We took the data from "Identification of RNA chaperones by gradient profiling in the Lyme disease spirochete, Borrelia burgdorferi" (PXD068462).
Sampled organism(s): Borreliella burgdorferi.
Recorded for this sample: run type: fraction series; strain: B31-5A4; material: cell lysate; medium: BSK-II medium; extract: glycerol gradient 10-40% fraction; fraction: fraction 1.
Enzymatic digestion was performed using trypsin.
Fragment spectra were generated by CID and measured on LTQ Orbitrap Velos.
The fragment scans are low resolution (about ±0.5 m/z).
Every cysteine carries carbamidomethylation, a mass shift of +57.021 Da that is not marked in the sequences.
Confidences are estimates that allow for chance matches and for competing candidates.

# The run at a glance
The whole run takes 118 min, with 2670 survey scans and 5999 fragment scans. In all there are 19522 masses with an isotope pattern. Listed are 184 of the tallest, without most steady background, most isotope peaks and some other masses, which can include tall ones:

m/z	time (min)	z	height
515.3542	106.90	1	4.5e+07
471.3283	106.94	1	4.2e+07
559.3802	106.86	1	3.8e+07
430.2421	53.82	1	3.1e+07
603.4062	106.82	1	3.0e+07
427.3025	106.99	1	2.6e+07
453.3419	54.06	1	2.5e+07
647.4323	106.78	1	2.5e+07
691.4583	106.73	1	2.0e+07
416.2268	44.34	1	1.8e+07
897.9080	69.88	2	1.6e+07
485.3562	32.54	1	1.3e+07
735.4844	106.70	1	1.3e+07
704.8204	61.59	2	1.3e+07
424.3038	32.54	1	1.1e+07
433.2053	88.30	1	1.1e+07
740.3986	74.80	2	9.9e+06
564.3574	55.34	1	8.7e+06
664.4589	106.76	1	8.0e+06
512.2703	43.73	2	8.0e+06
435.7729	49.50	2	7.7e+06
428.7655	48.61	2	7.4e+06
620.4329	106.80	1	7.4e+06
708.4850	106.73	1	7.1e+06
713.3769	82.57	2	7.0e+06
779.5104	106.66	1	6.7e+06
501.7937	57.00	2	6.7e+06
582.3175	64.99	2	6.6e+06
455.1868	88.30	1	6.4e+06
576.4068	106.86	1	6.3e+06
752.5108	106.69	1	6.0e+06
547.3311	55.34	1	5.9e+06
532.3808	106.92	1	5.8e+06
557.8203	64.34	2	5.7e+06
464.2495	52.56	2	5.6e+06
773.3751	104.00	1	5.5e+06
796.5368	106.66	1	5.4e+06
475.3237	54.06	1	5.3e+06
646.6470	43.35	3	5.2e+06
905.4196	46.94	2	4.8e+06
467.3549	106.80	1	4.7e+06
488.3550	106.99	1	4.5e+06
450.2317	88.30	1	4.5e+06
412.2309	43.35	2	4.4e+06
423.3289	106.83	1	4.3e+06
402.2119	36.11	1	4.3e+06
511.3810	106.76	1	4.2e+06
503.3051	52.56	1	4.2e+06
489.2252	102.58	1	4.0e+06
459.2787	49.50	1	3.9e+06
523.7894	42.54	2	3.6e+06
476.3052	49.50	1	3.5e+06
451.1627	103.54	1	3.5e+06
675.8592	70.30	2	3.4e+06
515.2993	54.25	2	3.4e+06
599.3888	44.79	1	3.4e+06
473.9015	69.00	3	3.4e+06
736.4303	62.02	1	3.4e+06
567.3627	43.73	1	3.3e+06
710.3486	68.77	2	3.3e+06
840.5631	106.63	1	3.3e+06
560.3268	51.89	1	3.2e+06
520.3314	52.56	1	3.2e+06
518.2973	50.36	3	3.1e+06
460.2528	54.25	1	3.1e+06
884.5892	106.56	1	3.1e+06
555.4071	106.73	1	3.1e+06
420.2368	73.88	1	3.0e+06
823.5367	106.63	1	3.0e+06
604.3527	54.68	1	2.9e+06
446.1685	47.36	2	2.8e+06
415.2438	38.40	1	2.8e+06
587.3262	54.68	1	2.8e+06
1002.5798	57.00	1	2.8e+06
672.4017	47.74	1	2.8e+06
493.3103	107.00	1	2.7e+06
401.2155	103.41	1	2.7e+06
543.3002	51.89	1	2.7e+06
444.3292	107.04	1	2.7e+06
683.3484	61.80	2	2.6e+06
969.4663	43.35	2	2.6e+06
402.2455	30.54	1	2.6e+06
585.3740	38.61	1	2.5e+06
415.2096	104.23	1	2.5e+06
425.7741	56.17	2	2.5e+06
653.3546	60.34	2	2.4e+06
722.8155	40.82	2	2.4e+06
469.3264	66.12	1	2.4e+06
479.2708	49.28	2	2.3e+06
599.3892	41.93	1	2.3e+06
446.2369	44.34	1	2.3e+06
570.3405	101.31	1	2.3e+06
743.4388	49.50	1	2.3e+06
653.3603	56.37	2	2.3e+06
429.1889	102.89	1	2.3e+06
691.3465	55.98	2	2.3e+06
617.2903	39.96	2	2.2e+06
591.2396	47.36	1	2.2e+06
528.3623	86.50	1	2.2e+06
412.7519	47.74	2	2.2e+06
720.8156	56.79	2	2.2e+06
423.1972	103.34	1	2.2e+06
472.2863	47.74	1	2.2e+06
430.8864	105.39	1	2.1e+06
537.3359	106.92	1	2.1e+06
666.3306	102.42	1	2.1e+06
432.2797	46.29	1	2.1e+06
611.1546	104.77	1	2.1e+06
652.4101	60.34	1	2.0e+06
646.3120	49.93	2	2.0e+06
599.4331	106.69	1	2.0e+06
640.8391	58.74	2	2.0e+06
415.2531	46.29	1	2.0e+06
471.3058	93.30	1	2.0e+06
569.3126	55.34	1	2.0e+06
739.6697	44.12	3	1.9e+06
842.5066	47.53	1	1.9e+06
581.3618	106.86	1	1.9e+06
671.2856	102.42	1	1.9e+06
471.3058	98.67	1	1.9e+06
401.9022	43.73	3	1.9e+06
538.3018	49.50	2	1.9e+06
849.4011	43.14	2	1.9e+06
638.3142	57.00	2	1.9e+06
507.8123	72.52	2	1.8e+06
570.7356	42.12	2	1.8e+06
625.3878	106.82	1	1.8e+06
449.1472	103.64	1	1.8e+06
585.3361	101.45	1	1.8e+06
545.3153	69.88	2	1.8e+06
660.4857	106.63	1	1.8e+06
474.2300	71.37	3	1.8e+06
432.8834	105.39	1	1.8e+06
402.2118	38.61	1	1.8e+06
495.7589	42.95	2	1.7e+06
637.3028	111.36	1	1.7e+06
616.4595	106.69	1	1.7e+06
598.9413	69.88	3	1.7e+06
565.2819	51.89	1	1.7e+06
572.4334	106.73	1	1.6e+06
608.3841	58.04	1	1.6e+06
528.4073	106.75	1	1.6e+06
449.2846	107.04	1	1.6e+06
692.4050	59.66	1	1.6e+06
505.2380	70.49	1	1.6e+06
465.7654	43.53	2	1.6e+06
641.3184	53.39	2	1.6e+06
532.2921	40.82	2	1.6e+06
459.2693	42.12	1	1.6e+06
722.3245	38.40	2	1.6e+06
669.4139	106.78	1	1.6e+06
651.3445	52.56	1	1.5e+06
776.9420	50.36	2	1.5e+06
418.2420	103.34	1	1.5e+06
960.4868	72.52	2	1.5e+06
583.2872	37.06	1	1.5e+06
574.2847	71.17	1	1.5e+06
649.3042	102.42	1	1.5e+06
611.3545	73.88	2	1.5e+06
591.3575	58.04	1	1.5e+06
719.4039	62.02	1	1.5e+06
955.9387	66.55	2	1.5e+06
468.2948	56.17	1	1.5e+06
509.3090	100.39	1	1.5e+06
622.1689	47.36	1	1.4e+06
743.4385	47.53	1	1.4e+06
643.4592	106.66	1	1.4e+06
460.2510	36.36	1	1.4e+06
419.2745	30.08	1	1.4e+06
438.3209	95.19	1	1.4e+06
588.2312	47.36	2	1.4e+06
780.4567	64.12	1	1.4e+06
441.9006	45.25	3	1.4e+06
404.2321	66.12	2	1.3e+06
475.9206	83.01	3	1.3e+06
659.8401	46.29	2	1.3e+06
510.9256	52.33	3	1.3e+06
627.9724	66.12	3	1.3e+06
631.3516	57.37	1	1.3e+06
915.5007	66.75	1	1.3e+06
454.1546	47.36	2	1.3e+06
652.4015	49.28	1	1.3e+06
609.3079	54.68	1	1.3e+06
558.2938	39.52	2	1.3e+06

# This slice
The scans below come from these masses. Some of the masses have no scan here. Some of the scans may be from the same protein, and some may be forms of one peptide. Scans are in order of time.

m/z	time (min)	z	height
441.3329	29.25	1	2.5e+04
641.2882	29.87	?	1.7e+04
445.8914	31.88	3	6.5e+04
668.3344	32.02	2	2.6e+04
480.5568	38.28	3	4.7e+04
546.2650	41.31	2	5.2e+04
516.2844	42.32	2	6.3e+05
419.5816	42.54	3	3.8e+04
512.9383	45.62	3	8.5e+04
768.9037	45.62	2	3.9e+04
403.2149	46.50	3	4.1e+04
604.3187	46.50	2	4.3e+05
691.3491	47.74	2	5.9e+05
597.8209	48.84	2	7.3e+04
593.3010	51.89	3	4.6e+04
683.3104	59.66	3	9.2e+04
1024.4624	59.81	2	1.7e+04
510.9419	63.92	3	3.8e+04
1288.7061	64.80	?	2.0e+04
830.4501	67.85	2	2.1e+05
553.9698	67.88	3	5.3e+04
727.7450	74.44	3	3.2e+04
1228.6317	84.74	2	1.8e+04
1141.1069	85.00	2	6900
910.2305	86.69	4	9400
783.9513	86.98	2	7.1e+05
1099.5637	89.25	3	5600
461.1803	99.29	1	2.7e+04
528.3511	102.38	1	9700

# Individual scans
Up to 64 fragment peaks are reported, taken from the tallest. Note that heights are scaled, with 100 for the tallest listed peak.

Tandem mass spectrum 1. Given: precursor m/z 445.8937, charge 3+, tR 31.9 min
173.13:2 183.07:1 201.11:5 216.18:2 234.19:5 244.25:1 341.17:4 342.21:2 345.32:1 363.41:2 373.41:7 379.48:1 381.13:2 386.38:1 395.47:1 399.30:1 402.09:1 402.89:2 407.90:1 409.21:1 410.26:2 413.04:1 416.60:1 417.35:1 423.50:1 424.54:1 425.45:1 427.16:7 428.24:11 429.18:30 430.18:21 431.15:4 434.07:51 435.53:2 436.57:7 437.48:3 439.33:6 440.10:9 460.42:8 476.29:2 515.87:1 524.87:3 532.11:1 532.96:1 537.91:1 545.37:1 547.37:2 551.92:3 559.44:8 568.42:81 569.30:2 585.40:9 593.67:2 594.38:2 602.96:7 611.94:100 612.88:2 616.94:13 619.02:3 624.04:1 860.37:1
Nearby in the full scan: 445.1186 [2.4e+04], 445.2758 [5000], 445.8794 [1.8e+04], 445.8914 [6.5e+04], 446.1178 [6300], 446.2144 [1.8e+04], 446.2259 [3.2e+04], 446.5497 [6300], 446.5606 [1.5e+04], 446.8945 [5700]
Assignments:
y2 +SK	234.19
y4 +IE	476.29
y8 2+	460.42
y9 2+ +E	524.87
y10 2+ +S	568.42
y11 2+ +S	611.94
b2 +IS	201.11
b10 2+	551.92
y10-H2O 2+	559.44
y11-H2O 2+	602.96
a2	173.13
parent-H2O 3+	440.10
Possible sequences:
* ISSEDKEAIESK (confidence 0.99)
Protein: Chaperone protein DnaK (dnaK, P0C922)

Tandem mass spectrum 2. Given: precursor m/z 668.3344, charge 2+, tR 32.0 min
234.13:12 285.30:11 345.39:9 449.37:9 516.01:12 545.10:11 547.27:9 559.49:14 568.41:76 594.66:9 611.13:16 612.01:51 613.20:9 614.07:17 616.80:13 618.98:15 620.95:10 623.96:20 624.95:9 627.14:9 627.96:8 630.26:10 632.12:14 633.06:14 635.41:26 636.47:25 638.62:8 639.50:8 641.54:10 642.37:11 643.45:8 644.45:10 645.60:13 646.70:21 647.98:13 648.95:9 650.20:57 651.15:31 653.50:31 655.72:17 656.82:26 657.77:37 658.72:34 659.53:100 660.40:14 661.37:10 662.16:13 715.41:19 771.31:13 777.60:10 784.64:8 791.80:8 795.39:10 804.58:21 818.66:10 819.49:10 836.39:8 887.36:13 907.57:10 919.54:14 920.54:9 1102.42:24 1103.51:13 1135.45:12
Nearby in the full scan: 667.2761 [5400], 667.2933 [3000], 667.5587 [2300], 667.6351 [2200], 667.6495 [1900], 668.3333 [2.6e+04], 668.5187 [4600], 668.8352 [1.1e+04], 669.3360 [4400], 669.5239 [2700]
Same neutral mass as scan 1, in a different charge state and at about the same time. Recurring here: scan 1's y2, y10 2+ and y11 2+.
Assignments:
y2 +SK	234.13
y5 +AIE	547.27
y7 +KE	804.58
y8 +D	919.54
y10 +SE	1135.45
y10 2+	568.41
y11 2+ +S	612.01
b10	1102.42
b6-H2O	642.37
parent-H2O 2+	659.53
y8 iso1	920.54
b10 iso1	1103.51
Possible sequences:
* ISSEDKEAIESK (confidence 0.99)
Protein: Chaperone protein DnaK (dnaK, P0C922)

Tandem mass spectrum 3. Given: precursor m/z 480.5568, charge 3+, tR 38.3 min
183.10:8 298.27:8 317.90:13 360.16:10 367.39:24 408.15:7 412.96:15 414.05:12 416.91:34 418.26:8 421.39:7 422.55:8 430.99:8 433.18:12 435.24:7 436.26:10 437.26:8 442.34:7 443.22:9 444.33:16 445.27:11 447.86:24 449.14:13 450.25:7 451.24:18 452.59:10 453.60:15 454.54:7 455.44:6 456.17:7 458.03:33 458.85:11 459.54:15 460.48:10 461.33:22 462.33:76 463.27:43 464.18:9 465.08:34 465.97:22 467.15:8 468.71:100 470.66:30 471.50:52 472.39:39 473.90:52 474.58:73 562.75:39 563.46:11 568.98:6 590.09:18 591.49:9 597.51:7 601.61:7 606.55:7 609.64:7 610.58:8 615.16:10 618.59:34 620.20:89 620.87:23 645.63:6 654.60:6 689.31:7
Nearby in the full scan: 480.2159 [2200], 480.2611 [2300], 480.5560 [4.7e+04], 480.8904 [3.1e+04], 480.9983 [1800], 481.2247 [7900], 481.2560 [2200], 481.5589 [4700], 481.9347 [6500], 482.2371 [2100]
Assignments:
y5 2+	317.90
y6 2+ +V	367.39
y7 2+ +V	416.91
y9 2+ +YE	562.75
y10 2+ +D	620.20
b8 2+	461.33
b2-H2O	183.10
b6-H2O	689.31
parent-H2O 3+	474.58
Possible sequences:
* EADYEVVDEDKK (confidence 0.65)
* other (confidence 0.35)
Protein: Chaperone protein DnaK (dnaK, P0C922), if the peptide is right

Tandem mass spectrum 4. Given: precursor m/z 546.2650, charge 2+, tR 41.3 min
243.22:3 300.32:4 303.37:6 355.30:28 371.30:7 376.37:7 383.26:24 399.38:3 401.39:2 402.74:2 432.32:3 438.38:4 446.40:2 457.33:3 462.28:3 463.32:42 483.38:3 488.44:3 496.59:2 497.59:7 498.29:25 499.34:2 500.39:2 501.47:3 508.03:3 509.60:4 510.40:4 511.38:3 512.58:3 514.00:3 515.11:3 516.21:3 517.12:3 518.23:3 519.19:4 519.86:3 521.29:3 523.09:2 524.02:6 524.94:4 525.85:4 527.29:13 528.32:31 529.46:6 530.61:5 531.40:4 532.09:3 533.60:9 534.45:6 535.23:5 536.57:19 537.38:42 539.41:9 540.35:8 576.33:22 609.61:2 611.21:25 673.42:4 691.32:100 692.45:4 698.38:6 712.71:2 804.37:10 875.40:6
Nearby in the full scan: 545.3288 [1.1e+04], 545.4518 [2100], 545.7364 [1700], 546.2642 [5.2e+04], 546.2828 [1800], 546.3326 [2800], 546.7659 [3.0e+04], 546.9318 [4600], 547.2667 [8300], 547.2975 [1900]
Assignments:
y4	463.32
y5 +L	576.33
y6 +D	691.32
y7 +I	804.37
y8 +A	875.40
b5	516.21
y6-H2O	673.42
b4-H2O	383.26
b5-H2O	498.29
b6-H2O	611.21
b7-H2O	698.38
parent-H2O 2+	537.38
b5-H2O iso1	499.34
y6 iso1	692.45
Possible sequences:
* ESAIDLSNDK (confidence 0.99)
Protein: Chaperone protein DnaK (dnaK, P0C922)

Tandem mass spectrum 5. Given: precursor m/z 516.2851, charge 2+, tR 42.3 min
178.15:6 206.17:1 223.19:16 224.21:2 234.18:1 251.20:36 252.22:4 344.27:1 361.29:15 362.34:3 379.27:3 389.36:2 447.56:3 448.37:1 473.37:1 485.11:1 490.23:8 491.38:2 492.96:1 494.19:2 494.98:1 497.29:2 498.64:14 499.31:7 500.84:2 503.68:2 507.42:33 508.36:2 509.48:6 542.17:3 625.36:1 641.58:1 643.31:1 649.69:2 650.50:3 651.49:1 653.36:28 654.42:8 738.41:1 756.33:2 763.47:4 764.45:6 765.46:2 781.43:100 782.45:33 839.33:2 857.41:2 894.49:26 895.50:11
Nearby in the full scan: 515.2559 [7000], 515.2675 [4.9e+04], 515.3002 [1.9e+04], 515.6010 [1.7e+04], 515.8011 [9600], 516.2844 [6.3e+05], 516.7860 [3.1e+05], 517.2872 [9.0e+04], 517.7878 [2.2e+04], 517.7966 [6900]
Assignments:
y4	490.23
y5 +Y	653.36
y6 +Q	781.43
y7 +L	894.49
b2 +HL	251.20
b3 +Q	379.27
b4 +Y	542.17
y6-H2O	763.47
y6-NH3	764.45
b3-H2O	361.29
a2	223.19
parent-H2O 2+	507.42
b3-H2O iso1	362.34
y4 iso1	491.38
y5 iso1	654.42
y6-NH3 iso1	765.46
y6 iso1	782.45
y7 iso1	895.50
Possible sequences:
* HLQYTLTR (confidence 0.99)
Protein: Chaperone protein DnaK (dnaK, P0C922)

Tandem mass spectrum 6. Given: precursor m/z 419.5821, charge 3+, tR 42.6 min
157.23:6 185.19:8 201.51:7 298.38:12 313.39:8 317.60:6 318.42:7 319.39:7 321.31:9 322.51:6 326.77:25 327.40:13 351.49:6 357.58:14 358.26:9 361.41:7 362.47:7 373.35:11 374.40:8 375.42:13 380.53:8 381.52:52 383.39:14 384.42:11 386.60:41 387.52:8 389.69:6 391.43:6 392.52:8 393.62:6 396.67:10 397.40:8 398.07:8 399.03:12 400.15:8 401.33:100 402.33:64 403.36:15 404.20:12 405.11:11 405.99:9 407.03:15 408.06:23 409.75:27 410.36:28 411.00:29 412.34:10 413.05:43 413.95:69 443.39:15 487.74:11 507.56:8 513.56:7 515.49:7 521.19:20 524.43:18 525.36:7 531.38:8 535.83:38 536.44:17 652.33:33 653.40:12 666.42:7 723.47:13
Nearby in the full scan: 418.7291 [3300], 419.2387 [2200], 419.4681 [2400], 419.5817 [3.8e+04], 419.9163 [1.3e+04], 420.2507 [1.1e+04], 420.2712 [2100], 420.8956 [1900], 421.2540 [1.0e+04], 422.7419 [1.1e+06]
Assignments:
y4	531.38
y7 2+ +AGL	386.60
y8 2+ +I	443.39
y9 2+ +K	507.56
y10 2+ +G	535.83
y11 3+ +A	381.52
parent-H2O 3+	413.95
Possible sequences:
* DAGKIAGLEVKR (confidence 0.99)
Protein: Chaperone protein DnaK (dnaK, P0C922)

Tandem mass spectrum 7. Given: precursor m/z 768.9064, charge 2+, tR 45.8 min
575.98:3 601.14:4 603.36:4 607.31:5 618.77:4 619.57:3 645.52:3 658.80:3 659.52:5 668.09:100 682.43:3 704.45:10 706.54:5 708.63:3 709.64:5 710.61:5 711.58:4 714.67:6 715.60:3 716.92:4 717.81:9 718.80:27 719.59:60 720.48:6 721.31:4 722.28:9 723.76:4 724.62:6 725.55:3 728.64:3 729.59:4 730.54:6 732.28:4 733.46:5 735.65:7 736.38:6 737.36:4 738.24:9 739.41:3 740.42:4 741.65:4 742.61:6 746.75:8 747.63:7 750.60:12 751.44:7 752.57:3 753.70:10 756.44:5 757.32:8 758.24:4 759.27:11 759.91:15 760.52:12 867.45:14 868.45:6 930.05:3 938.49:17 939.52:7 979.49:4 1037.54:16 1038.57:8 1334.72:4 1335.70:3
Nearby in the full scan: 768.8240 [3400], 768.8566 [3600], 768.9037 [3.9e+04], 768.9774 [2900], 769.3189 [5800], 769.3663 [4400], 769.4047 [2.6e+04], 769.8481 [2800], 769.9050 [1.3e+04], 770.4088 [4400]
Assignments:
y5	603.36
y6 +T	704.45
y7 +Y	867.45
y8 +A	938.49
y9 +V	1037.54
y12 2+ +PSI	668.09
y13 2+ +T	718.80
parent-H2O 2+	759.91
y7 iso1	868.45
y8 iso1	939.52
y9 iso1	1038.57
Possible sequences:
* TTPSIVAYTNKGER (confidence 0.99)
Protein: Chaperone protein DnaK (dnaK, P0C922)

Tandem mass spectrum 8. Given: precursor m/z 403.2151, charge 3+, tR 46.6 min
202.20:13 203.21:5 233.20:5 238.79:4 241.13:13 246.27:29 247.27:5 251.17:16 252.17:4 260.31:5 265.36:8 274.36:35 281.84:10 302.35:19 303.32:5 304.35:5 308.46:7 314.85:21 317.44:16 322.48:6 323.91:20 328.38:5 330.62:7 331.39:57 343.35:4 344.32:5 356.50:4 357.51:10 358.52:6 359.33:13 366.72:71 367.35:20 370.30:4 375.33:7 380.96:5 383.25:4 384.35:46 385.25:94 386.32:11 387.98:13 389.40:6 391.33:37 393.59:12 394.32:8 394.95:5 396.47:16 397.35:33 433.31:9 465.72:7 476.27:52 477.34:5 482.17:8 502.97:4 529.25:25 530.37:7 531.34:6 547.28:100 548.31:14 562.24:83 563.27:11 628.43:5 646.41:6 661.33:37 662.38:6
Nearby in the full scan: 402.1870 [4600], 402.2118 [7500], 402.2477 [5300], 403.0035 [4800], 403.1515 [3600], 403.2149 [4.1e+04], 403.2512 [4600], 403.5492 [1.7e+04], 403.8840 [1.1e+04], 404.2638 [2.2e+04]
Assignments:
y2 +IK	260.31
y4 +SE	476.27
y5 +A	547.28
y5 2+	274.36
y6 +V	646.41
y6 2+	323.91
b3 +RFE	433.31
b4 +E	562.24
b4 2+	281.84
b5 +V	661.33
b5 2+	331.39
b6 2+ +A	366.72
parent-H2O 3+	397.35
y4 iso1	477.34
y5 iso1	548.31
b4 iso1	563.27
b5 iso1	662.38
Possible sequences:
* RFEEVASEIK (confidence 0.99)
Protein: Chaperone protein DnaK (dnaK, P0C922)

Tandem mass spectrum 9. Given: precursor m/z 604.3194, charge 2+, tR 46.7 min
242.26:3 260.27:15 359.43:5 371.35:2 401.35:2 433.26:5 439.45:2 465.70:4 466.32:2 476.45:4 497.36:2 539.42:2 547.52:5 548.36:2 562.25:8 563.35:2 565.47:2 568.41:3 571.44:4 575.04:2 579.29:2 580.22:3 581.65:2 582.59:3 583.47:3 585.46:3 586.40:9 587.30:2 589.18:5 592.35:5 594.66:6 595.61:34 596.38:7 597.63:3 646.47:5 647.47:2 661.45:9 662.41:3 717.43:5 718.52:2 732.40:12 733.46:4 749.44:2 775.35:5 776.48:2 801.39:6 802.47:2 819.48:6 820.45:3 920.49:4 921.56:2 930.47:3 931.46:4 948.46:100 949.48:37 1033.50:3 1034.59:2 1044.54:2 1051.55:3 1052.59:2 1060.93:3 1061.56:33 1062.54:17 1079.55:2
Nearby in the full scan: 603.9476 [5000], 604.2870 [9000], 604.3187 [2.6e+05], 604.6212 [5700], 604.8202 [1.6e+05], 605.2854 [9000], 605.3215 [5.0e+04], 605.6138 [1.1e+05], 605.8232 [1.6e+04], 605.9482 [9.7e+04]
The same neutral mass as scan 8, at another charge and at about the same time. Recurring here: that scan's b3, b4, b5, y2, y4 and y6.
Assignments:
y2 +IK	260.27
y4 +SE	476.45
y6 +VA	646.47
y9 +FEE	1051.55
b3 +RFE	433.26
b4 +E	562.25
b5 +V	661.45
b6 +A	732.40
b7 +S	819.48
b8 +E	948.46
b9 +I	1061.56
y2-H2O	242.26
y3-H2O	371.35
b7-H2O	801.39
b8-H2O	930.47
b8-NH3	931.46
a8	920.49
parent-H2O 2+	595.61
b4 iso1	563.35
y6 iso1	647.47
b5 iso1	662.41
b6 iso1	733.46
b7 iso1	820.45
b8 iso1	949.48
y9 iso1	1052.59
b9 iso1	1062.54
Possible sequences:
* RFEEVASEIK (confidence 0.99)
Protein: Chaperone protein DnaK (dnaK, P0C922)

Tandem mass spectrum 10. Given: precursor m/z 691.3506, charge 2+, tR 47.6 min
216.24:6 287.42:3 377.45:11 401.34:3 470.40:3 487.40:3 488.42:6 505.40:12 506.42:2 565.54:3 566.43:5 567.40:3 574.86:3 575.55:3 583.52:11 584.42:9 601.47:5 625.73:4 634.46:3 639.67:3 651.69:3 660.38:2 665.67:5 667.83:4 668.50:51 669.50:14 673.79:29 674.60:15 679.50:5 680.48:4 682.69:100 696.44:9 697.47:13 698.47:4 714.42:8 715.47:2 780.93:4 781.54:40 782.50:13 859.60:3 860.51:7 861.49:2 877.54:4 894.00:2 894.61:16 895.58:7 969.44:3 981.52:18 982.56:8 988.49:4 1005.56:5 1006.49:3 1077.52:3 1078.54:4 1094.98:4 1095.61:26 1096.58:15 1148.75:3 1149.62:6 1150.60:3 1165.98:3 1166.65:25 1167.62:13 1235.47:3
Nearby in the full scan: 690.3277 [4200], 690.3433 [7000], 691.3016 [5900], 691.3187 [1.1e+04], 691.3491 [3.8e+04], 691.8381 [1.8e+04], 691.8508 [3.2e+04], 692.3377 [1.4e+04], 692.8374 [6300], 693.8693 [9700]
Assignments:
y3 +TEK	377.45
y4 +Q	505.40
y5 +Y	668.50
y6 +I	781.54
y7 +L	894.61
y8 +S	981.52
y9 +N	1095.61
y10 +A	1166.65
y11 2+ +T	634.46
b2 +NT	216.24
b3 +A	287.42
b4 +N	401.34
b6 +SL	601.47
b7 +I	714.42
b9 +YQ	1005.56
y4-H2O	487.40
y10-H2O	1148.75
y10-NH3	1149.62
b5-H2O	470.40
b6-H2O	583.52
b7-H2O	696.44
b7-NH3	697.47
b8-H2O	859.60
b8-NH3	860.51
b9-NH3	988.49
parent-H2O 2+	682.69
y4 iso1	506.42
y5 iso1	669.50
b7-NH3 iso1	698.47
b7 iso1	715.47
y6 iso1	782.50
b8-NH3 iso1	861.49
y7 iso1	895.58
y8 iso1	982.56
b9 iso1	1006.49
y9 iso1	1096.58
y10-NH3 iso1	1150.60
y10 iso1	1167.62
Possible sequences:
* NTANSLIYQTEK (confidence 0.99)
Protein: Chaperone protein DnaK (dnaK, P0C922)

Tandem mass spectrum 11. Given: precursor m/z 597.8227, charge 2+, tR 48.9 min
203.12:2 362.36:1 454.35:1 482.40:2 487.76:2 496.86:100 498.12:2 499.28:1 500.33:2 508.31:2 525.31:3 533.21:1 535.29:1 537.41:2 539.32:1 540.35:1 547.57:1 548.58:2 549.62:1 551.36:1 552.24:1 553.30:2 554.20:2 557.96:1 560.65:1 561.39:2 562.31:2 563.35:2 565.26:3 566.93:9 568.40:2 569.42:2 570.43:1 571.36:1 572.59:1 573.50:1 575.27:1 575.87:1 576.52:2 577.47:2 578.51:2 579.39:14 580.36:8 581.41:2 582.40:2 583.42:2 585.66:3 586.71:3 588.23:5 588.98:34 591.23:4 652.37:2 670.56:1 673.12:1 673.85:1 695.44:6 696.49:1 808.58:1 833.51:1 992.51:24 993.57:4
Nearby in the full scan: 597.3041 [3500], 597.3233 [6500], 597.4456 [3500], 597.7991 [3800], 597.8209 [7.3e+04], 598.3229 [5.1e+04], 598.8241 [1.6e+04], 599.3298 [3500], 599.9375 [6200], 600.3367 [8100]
Against scan 7, the neutral mass is about 342.17 Da lighter. Shifted by that mass, divided by the ion's charge: that scan's y7 to 525.31 (y4 here), y9 to 695.44 (y6 here), y12 2+ to 496.86 (y9 2+ here).
Assignments:
y4	525.31
y6 +VA	695.44
y9 +PSI	992.51
y9 2+	496.86
b2 +TT	203.12
b5 +PSI	500.33
y5-NH3	579.39
b5-H2O	482.40
parent-H2O 2+	588.98
y6 iso1	696.49
y9 iso1	993.57
Possible sequences:
* TTPSIVAYTNK (confidence 0.99)
Protein: Chaperone protein DnaK (dnaK, P0C922)

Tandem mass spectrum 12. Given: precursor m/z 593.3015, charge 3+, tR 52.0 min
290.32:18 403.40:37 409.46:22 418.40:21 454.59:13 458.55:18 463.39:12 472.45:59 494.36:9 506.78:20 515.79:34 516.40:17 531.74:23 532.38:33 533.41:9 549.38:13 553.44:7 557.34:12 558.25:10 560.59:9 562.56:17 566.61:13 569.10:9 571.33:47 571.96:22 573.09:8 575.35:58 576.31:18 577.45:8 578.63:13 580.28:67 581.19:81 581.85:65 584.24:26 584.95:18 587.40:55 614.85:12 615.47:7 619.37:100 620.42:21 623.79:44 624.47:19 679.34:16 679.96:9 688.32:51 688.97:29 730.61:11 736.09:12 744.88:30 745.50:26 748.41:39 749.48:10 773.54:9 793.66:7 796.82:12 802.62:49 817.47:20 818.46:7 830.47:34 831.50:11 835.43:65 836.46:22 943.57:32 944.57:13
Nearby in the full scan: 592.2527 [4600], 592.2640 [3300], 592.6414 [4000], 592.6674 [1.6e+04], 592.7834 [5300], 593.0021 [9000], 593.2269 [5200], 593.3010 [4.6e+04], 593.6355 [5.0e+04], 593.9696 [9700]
Assignments:
y2 +DR	290.32
y3 +I	403.40
y4 +E	532.38
y5 +S	619.37
y6 +E	748.41
y7 +S	835.43
y7 2+	418.40
b7	773.54
b8 +G	830.47
b9 +L	943.57
b9 2+	472.45
b10 2+ +S	515.79
b11 2+ +E	580.28
b12 2+ +S	623.79
b13 2+ +E	688.32
b14 2+ +I	744.88
b15 2+ +D	802.62
b14-H2O 2+	736.09
b15-H2O 2+	793.66
b4-H2O or y9-H2O 2+	494.36
parent-H2O 3+	587.40
y4 iso1	533.41
y5 iso1	620.42
y6 iso1	749.48
b8 iso1	831.50
y7 iso1	836.46
b9 iso1	944.57
Possible sequences:
* IRIESSSGLSESEIDR (confidence 0.99)
Protein: Chaperone protein DnaK (dnaK, P0C922)

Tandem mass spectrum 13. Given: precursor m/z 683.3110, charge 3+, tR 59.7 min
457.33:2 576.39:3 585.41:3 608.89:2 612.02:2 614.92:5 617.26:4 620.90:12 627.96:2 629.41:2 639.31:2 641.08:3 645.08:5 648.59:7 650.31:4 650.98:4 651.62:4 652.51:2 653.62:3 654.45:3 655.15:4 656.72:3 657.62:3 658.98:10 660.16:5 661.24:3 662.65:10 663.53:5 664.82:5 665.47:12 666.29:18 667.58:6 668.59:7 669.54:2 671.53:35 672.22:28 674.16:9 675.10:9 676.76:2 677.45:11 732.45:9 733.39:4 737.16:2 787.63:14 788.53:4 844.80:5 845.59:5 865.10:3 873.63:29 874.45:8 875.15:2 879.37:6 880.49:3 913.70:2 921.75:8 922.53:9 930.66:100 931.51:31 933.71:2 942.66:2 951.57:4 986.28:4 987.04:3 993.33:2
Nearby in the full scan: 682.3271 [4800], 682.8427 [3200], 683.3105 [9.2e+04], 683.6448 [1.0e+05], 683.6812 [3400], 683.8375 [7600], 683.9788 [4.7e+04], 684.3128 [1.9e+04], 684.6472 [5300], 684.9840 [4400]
Assignments:
y5	617.26
y6 +D	732.45
y7 +F	879.37
y14 2+	787.63
y16 2+ +GD	873.63
y17 2+ +N	930.66
y17 3+	620.90
b13 2+	658.98
parent-H2O 3+	677.45
y6 iso1	733.39
y7 iso1	880.49
Possible sequences:
* STNGDTHLGGDNFDDEIIK (confidence 0.99)
Protein: Chaperone protein DnaK (dnaK, P0C922)

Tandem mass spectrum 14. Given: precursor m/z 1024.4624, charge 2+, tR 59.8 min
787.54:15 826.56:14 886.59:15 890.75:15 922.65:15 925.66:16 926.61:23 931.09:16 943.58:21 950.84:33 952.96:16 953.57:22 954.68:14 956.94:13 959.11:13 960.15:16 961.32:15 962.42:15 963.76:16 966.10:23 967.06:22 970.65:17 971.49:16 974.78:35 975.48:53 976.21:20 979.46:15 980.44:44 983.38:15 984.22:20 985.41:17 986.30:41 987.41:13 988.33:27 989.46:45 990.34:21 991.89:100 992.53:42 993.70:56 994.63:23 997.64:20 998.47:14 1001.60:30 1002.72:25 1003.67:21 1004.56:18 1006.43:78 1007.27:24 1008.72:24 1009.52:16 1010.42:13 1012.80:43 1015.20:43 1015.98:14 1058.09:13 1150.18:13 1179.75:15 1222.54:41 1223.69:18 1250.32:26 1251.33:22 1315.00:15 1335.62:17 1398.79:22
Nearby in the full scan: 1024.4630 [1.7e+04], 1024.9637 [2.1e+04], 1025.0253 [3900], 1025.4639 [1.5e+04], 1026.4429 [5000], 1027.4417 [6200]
Assignments:
y8	993.70
y11 +GGD	1222.54
y12 +L	1335.62
y14 2+ +TH	787.54
b8	826.56
parent-H2O 2+	1015.20
y8 iso1	994.63
y11 iso1	1223.69
Possible sequences:
* STNGDTHLGGDNFDDEIIK (confidence 0.60)
* other (confidence 0.40)
Protein: Chaperone protein DnaK (dnaK, P0C922), if the peptide is right

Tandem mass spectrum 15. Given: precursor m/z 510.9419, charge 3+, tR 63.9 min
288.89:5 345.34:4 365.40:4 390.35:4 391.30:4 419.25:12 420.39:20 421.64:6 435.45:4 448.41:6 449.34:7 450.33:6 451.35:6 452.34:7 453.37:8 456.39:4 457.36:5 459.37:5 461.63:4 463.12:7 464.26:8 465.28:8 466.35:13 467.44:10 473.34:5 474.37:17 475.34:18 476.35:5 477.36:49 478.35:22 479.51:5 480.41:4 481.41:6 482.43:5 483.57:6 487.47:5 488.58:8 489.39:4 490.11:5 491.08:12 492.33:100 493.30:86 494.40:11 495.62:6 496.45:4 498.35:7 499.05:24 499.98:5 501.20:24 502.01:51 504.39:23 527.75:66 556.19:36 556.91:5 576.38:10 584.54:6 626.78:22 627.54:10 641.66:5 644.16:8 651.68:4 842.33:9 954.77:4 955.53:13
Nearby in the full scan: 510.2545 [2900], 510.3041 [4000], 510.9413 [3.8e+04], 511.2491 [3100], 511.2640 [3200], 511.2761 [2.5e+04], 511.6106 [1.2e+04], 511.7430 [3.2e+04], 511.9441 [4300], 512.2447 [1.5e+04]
Assignments:
y4	420.39
y5 +G	477.36
y6 +V	576.38
y9 2+ +VIL	451.35
b5	501.20
b8 +EVI	842.33
b9 +L	955.53
b10 2+ +V	527.75
b11 2+ +G	556.19
Possible sequences:
* ASDINEVILVGGSTR (confidence 0.90)
Protein: Chaperone protein DnaK (dnaK, P0C922)

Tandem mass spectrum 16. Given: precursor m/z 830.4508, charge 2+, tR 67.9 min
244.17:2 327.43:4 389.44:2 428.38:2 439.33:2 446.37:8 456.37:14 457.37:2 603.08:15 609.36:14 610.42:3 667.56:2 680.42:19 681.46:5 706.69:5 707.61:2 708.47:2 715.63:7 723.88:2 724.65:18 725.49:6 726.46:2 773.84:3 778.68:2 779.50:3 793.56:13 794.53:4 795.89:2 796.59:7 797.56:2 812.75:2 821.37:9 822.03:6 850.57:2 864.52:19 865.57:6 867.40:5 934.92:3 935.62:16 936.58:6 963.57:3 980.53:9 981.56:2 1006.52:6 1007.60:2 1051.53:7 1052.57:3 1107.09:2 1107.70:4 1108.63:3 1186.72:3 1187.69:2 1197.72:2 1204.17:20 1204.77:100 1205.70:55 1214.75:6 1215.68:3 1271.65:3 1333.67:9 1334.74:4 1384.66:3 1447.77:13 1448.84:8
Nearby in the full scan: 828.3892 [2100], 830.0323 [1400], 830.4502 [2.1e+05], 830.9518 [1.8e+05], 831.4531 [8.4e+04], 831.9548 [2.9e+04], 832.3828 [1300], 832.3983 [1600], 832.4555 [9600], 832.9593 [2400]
Assignments:
y3 +IEK	389.44
y4 +G	446.37
y5 +Y	609.36
y6 +A	680.42
y7 +L	793.56
y8 +A	864.52
y9 +A	935.62
y11 +TA	1107.70
y12 +P	1204.77
y12 2+	603.08
y13 +E	1333.67
y14 +N	1447.77
y14 2+	724.65
b4	456.37
b7 +PTA	725.49
b8 +A	796.59
b9 +A	867.40
b10 +L	980.53
b11 +A	1051.53
b12 +Y	1214.75
b13 +G	1271.65
b4-NH3	439.33
b7-NH3	708.47
b8-NH3	779.50
b9-NH3	850.57
b10-NH3	963.57
b12-NH3	1197.72
parent-H2O 2+	821.37
b4 iso1	457.37
y5 iso1	610.42
y6 iso1	681.46
b7 iso1	726.46
y7 iso1	794.53
b8 iso1	797.56
y8 iso1	865.57
y9 iso1	936.58
b10 iso1	981.56
b11 iso1	1052.57
y11 iso1	1108.63
y12 iso1	1205.70
b12 iso1	1215.68
y13 iso1	1334.74
y14 iso1	1448.84
Possible sequences:
* IVNEPTAAALAYGIEK (confidence 0.99)
Protein: Chaperone protein DnaK (dnaK, P0C922)

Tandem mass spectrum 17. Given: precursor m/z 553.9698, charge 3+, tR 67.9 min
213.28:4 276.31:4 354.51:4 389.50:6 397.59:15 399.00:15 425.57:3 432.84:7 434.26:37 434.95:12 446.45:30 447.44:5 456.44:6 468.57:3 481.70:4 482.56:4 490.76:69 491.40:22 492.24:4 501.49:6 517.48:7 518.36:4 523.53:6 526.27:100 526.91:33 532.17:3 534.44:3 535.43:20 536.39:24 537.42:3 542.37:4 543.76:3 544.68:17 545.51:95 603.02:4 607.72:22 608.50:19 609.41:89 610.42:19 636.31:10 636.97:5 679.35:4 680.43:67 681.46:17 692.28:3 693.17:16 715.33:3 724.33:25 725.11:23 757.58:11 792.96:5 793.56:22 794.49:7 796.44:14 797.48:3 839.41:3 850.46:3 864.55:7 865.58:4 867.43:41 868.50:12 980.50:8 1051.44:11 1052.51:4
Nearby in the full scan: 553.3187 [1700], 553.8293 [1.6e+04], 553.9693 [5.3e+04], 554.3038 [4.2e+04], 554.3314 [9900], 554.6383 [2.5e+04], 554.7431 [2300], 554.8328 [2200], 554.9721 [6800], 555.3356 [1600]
Same neutral mass as scan 16, at another charge and at about the same time. Shared peaks include scan 16's b11, y4, y5, y6, y7, y8, y12 2+ and y14 2+.
Assignments:
y2 +EK	276.31
y4 +GI	446.45
y5 +Y	609.41
y6 +A	680.43
y7 +L	793.56
y7 2+	397.59
y8 +A	864.55
y8 2+	432.84
y9 2+ +A	468.57
y12 2+ +PTA	603.02
y14 2+ +NE	724.33
b2 +IV	213.28
b4 +NE	456.44
b8	796.44
b8 2+	399.00
b9 +A	867.43
b9 2+	434.26
b10 +L	980.50
b10 2+	490.76
b11 +A	1051.44
b11 2+	526.27
b12 2+ +Y	607.72
b14 2+ +GI	693.17
b15 2+ +E	757.58
y11-H2O 2+	545.51
b5-H2O	535.43
b5-NH3	536.39
b13 2+ or b6-H2O	636.31
y4 iso1	447.44
b5-NH3 iso1	537.42
y5 iso1	610.42
y6 iso1	681.46
y7 iso1	794.49
b8 iso1	797.48
y8 iso1	865.58
b9 iso1	868.50
b11 iso1	1052.51
Possible sequences:
* IVNEPTAAALAYGIEK (confidence 0.99)
Protein: Chaperone protein DnaK (dnaK, P0C922)

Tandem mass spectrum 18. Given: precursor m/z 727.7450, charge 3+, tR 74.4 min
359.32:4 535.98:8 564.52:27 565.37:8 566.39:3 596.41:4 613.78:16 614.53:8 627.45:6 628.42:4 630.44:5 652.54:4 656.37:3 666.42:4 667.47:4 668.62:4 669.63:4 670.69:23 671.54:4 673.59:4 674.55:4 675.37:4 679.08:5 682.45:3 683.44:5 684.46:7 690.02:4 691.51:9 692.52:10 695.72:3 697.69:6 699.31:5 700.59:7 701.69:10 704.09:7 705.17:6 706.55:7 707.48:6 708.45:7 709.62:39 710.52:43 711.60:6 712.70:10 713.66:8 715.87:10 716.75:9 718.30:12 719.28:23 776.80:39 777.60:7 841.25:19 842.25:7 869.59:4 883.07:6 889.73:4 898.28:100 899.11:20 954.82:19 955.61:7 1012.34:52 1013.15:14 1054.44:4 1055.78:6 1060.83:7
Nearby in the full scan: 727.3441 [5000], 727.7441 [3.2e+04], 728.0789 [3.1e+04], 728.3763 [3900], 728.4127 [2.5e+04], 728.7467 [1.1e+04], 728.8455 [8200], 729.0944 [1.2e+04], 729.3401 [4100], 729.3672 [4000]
Assignments:
y10 2+	535.98
y11 2+ +G	564.52
y12 2+ +V	613.78
y13 2+ +L	670.69
y15 2+ +VI	776.80
y16 2+ +E	841.25
y17 2+ +N	898.28
y18 2+ +I	954.82
y19 2+ +D	1012.34
y20 2+ +S	1055.78
b10	1054.44
Possible sequences:
* ASDINEVILVGGSTRIPAIQK (confidence 0.99)
Protein: Chaperone protein DnaK (dnaK, P0C922)

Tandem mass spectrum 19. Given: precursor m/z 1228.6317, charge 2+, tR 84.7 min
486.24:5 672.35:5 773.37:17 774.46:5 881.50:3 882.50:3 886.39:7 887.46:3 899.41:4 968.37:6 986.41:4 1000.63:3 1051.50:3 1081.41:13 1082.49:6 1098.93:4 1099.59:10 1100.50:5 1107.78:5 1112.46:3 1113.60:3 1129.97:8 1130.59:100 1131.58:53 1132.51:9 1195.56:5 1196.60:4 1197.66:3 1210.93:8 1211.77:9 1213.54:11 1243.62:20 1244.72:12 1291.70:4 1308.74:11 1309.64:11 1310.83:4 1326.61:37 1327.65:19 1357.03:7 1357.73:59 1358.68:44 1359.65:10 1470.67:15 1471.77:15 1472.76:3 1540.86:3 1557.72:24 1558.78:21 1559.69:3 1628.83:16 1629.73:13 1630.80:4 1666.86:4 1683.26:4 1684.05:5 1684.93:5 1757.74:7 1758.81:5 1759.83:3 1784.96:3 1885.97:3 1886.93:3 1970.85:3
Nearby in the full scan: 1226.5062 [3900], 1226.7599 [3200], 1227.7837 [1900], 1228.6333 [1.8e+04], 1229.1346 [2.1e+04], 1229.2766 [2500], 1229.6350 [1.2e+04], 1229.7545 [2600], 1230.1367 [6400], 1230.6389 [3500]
Assignments:
y5	486.24
y7 +AD	672.35
y8 +T	773.37
y9 +I	886.39
y11 +PF	1130.59
y12 +L	1243.62
y13 +N	1357.73
y14 +I	1470.67
y15 +S	1557.72
y16 +A	1628.83
y17 +E	1757.74
y18 +Q	1885.97
y22 2+	1107.78
b9	899.41
b10 +S	986.41
b11 +I	1099.59
b12 +N	1213.54
b13 +L	1326.61
b17	1784.96
b19 +AD	1970.85
y11-H2O	1112.46
y11-NH3	1113.60
y15-NH3	1540.86
b9-H2O	881.50
b9-NH3	882.50
b10-H2O	968.37
b11-H2O	1081.41
b12-H2O	1195.56
b13-H2O	1308.74
b16-NH3	1666.86
y8 iso1	774.46
y9 iso1	887.46
b11 iso1	1100.50
y11 iso1	1131.58
y12 iso1	1244.72
b13 iso1	1327.65
y13 iso1	1358.68
y14 iso1	1471.77
y15 iso1	1558.78
y16 iso1	1629.73
y17 iso1	1758.81
y18 iso1	1886.93
Possible sequences:
* IELSGAQEASINLPFITADANGPK (confidence 0.99)
Protein: Chaperone protein DnaK (dnaK, P0C922)

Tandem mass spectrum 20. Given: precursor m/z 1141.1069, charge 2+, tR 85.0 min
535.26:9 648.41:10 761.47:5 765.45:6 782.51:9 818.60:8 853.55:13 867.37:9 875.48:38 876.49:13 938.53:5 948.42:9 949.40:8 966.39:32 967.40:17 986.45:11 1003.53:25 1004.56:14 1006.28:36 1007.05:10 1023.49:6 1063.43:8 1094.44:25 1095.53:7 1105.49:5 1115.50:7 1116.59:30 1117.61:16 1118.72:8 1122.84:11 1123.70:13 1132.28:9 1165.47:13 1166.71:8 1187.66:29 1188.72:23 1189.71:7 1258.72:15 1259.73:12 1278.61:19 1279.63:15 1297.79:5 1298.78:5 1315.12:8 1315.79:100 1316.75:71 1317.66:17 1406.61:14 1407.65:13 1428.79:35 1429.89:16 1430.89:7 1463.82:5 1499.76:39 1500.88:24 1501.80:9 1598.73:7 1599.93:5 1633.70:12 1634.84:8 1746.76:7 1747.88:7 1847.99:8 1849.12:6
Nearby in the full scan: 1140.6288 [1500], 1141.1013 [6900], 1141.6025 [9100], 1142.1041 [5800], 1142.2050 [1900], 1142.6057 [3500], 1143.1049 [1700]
Assignments:
y5	535.26
y6 +L	648.41
y7 +I	761.47
y8 +G	818.60
y9 +G	875.48
y10 +Q	1003.53
y11 +I	1116.59
y12 +A	1187.66
y13 +A	1258.72
y14 +G	1315.79
y15 +I	1428.79
y16 +A	1499.76
y17 +V	1598.73
y21 2+	1006.28
y22 2+ +N	1063.43
b8	782.51
b9 +A	853.55
b10 +I	966.39
b11 +G	1023.49
b12 +A	1094.44
b13 +A	1165.47
b14 +I	1278.61
b15 +Q	1406.61
b16 +G	1463.82
b18 +GI	1633.70
b19 +L	1746.76
b20 +T	1847.99
y10-NH3	986.45
y14-H2O	1297.79
y14-NH3	1298.78
b8-NH3	765.45
b10-H2O	948.42
a10	938.53
parent-H2O 2+	1132.28
y9 iso1	876.49
b10 iso1	967.40
y10 iso1	1004.56
b12 iso1	1095.53
y11 iso1	1117.61
y12 iso1	1188.72
y13 iso1	1259.73
b14 iso1	1279.63
y14 iso1	1316.75
b15 iso1	1407.65
y15 iso1	1429.89
y16 iso1	1500.88
y17 iso1	1599.93
b18 iso1	1634.84
b19 iso1	1747.88
b20 iso1	1849.12
Possible sequences:
* GVNPDEAVAIGAAIQGGILTGETK (confidence 0.99)
Protein: Chaperone protein DnaK (dnaK, P0C922)

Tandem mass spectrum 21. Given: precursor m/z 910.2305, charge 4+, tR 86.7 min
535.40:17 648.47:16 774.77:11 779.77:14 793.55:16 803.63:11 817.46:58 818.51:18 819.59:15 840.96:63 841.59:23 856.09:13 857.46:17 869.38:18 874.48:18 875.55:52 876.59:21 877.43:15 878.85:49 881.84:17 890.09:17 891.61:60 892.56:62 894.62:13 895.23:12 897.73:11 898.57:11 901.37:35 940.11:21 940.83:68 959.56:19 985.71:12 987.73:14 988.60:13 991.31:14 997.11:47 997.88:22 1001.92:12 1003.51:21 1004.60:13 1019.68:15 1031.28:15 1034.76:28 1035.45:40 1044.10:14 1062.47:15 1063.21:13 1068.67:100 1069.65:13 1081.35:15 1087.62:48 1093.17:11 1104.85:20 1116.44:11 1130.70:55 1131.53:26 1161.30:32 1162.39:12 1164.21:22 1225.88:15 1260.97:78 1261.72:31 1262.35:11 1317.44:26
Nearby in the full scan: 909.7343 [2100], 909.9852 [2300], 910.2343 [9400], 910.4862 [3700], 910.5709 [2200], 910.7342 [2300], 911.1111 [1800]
Assignments:
y5	535.40
y6 +L	648.47
y9 +GGI	875.55
y10 +Q	1003.51
y11 +I	1116.44
y22 2+	1063.21
b8	901.37
b24 2+	1225.88
b24 3+	817.46
b25 2+ +A	1260.97
b26 3+ +I	878.85
b28 3+ +QG	940.83
b32 3+	1068.67
b33 3+ +G	1087.62
b34 3+ +E	1130.70
y9-H2O	857.46
y9 iso1	876.59
y10 iso1	1004.60
Possible sequences:
* IVKDIFGQDPN[Deamidated]KGVNPDEAVAIGAAIQGGILTGETK via the M+1 peak (confidence 0.40)
* IVKDIFGQDPNKGVN[Deamidated]PDEAVAIGAAIQGGILTGETK via the M+1 peak (confidence 0.35)
* other (confidence 0.25)
Protein: Chaperone protein DnaK (dnaK, P0C922), if the peptide is right

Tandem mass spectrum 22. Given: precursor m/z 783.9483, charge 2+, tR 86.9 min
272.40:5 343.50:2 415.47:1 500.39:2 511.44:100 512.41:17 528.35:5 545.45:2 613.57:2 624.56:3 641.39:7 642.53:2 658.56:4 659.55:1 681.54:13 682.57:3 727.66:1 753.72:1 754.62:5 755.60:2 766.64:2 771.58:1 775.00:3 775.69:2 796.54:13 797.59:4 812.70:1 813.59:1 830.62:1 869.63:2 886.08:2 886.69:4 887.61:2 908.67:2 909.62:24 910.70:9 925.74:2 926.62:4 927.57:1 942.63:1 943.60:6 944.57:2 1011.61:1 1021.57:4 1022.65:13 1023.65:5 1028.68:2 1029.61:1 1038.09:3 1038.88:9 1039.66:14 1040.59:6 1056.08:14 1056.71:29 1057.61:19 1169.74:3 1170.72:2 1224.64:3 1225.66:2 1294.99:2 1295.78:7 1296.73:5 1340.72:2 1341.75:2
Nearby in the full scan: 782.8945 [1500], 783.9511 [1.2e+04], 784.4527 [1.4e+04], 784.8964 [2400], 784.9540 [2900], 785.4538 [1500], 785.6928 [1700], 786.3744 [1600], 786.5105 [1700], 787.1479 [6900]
Assignments:
y2 +PR	272.40
y3 +A	343.50
y5 +PA	511.44
y6 +I	624.56
y7 +G	681.54
y8 +D	796.54
y9 +L	909.62
y10 +I	1022.65
y11 +F	1169.74
y13 +GN	1340.72
b5	545.45
b6 +I	658.56
b7 +L	771.58
b8 +D	886.69
b9 +G	943.60
b10 +I	1056.71
b13 +PAA	1295.78
b5-NH3	528.35
b6-NH3	641.39
b7-NH3	754.62
b9-H2O	925.74
b9-NH3	926.62
b10-NH3	1039.66
a10	1028.68
parent-H2O 2+	775.00
y5 iso1	512.41
b6-NH3 iso1	642.53
b6 iso1	659.55
y7 iso1	682.57
b7-NH3 iso1	755.60
y8 iso1	797.59
b8 iso1	887.61
y9 iso1	910.70
b9-NH3 iso1	927.57
b9 iso1	944.57
y10 iso1	1023.65
b10-NH3 iso1	1040.59
b10 iso1	1057.61
y11 iso1	1170.72
b13 iso1	1296.73
y13 iso1	1341.75
Possible sequences:
* ILGNFILDGIPAAPR (confidence 0.90)
Protein: Chaperone protein DnaK (dnaK, P0C922)

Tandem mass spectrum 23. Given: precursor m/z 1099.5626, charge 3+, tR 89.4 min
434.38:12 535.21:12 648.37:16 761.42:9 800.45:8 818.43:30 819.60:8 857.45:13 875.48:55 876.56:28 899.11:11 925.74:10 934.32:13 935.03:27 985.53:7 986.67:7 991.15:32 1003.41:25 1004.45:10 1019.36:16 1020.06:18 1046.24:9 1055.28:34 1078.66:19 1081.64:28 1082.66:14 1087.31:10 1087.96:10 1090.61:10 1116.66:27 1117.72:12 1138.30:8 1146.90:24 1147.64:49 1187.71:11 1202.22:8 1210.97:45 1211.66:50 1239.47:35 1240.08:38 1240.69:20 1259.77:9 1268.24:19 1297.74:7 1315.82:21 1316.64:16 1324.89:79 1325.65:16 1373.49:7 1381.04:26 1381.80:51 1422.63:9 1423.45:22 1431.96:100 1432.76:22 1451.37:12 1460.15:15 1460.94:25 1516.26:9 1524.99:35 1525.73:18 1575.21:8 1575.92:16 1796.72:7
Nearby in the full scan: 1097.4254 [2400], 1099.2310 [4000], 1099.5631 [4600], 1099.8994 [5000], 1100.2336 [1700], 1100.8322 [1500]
Assignments:
y5	535.21
y6 +L	648.37
y7 +I	761.42
y8 +G	818.43
y9 +G	875.48
y10 +Q	1003.41
y11 +I	1116.66
y12 +A	1187.71
y30 2+	1460.94
b17	1796.72
b17 2+	899.11
b18 2+ +A	934.32
b19 2+ +I	991.15
b20 2+ +G	1019.36
b21 2+ +A	1055.28
b22 2+ +A	1090.61
b23 2+ +I	1146.90
b24 2+ +Q	1210.97
b25 2+ +G	1240.08
b26 2+ +G	1268.24
b27 2+ +I	1324.89
b28 2+ +L	1381.04
b29 2+ +T	1431.96
b30 2+ +G	1460.15
b31 2+ +E	1524.99
b32 2+ +T	1575.21
y9-H2O	857.45
y10-H2O	985.53
y14-H2O	1297.74
b21-H2O 2+	1046.24
b22-H2O 2+	1081.64
b23-H2O 2+	1138.30
b24-H2O 2+	1202.22
b30-H2O 2+	1451.37
y14 or b27-H2O 2+	1315.82
b31-NH3 2+ or b31-H2O 2+	1516.26
y8 iso1	819.60
y9 iso1	876.56
y10 iso1	1004.45
y11 iso1	1117.72
Possible sequences:
* DIFGQDPNKGVNPDEAVAIGAAIQGGILTGETK via the M+1 peak (confidence 0.65)
* DIFGQDPNKGVN[Deamidated]PDEAVAIGAAIQGGILTGETK (confidence 0.10)
* DIFGQ[Deamidated]DPNKGVNPDEAVAIGAAIQGGILTGETK (confidence 0.05)
* DIFGQDPN[Deamidated]KGVNPDEAVAIGAAIQGGILTGETK (confidence 0.05)
* other (confidence 0.15)
Protein: Chaperone protein DnaK (dnaK, P0C922)

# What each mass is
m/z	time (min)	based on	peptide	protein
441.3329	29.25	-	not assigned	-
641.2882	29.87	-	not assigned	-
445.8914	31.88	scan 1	ISSEDKEAIESK	dnaK
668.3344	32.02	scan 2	ISSEDKEAIESK	dnaK
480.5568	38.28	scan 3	EADYEVVDEDKK (uncertain)	dnaK, if the peptide is right
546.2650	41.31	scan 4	ESAIDLSNDK	dnaK
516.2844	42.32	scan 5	HLQYTLTR	dnaK
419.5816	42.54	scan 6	DAGKIAGLEVKR	dnaK
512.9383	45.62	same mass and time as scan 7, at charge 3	TTPSIVAYTNKGER	dnaK
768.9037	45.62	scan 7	TTPSIVAYTNKGER	dnaK
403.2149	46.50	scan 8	RFEEVASEIK	dnaK
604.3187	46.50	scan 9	RFEEVASEIK	dnaK
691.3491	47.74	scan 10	NTANSLIYQTEK	dnaK
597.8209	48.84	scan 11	TTPSIVAYTNK	dnaK
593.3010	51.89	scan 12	IRIESSSGLSESEIDR	dnaK
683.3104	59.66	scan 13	STNGDTHLGGDNFDDEIIK	dnaK
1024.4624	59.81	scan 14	STNGDTHLGGDNFDDEIIK (uncertain)	dnaK, if the peptide is right
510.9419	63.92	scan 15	ASDINEVILVGGSTR	dnaK
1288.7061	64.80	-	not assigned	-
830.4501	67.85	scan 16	IVNEPTAAALAYGIEK	dnaK
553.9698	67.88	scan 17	IVNEPTAAALAYGIEK	dnaK
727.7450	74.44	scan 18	ASDINEVILVGGSTRIPAIQK	dnaK
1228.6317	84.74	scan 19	IELSGAQEASINLPFITADANGPK	dnaK
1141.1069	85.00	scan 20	GVNPDEAVAIGAAIQGGILTGETK	dnaK
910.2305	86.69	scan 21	IVKDIFGQDPN[Deamidated]KGVNPDEAVAIGAAIQGGILTGETK via the M+1 peak (only a guess)	dnaK, if the peptide is right
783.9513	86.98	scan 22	ILGNFILDGIPAAPR	dnaK
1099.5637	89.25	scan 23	DIFGQDPNKGVNPDEAVAIGAAIQGGILTGETK via the M+1 peak (modification uncertain)	dnaK
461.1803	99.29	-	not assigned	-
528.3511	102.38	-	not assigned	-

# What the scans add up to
- Scans 1, 2, 4, 5, 6, 7, 8, 9, 10, 11, 12, 13, 15, 16, 17, 18, 19, 20, 22 and 23: 17 peptides of Chaperone protein DnaK (dnaK, P0C922). These scans cover residues 35-48, 76-85, 156-183, 215-233, 242-251, 266-297, 326-346, 350-382, 448-462, 494-509, 532-543 and 552-563 of its 635 residues. Scans 3, 14 and 21 may belong here too.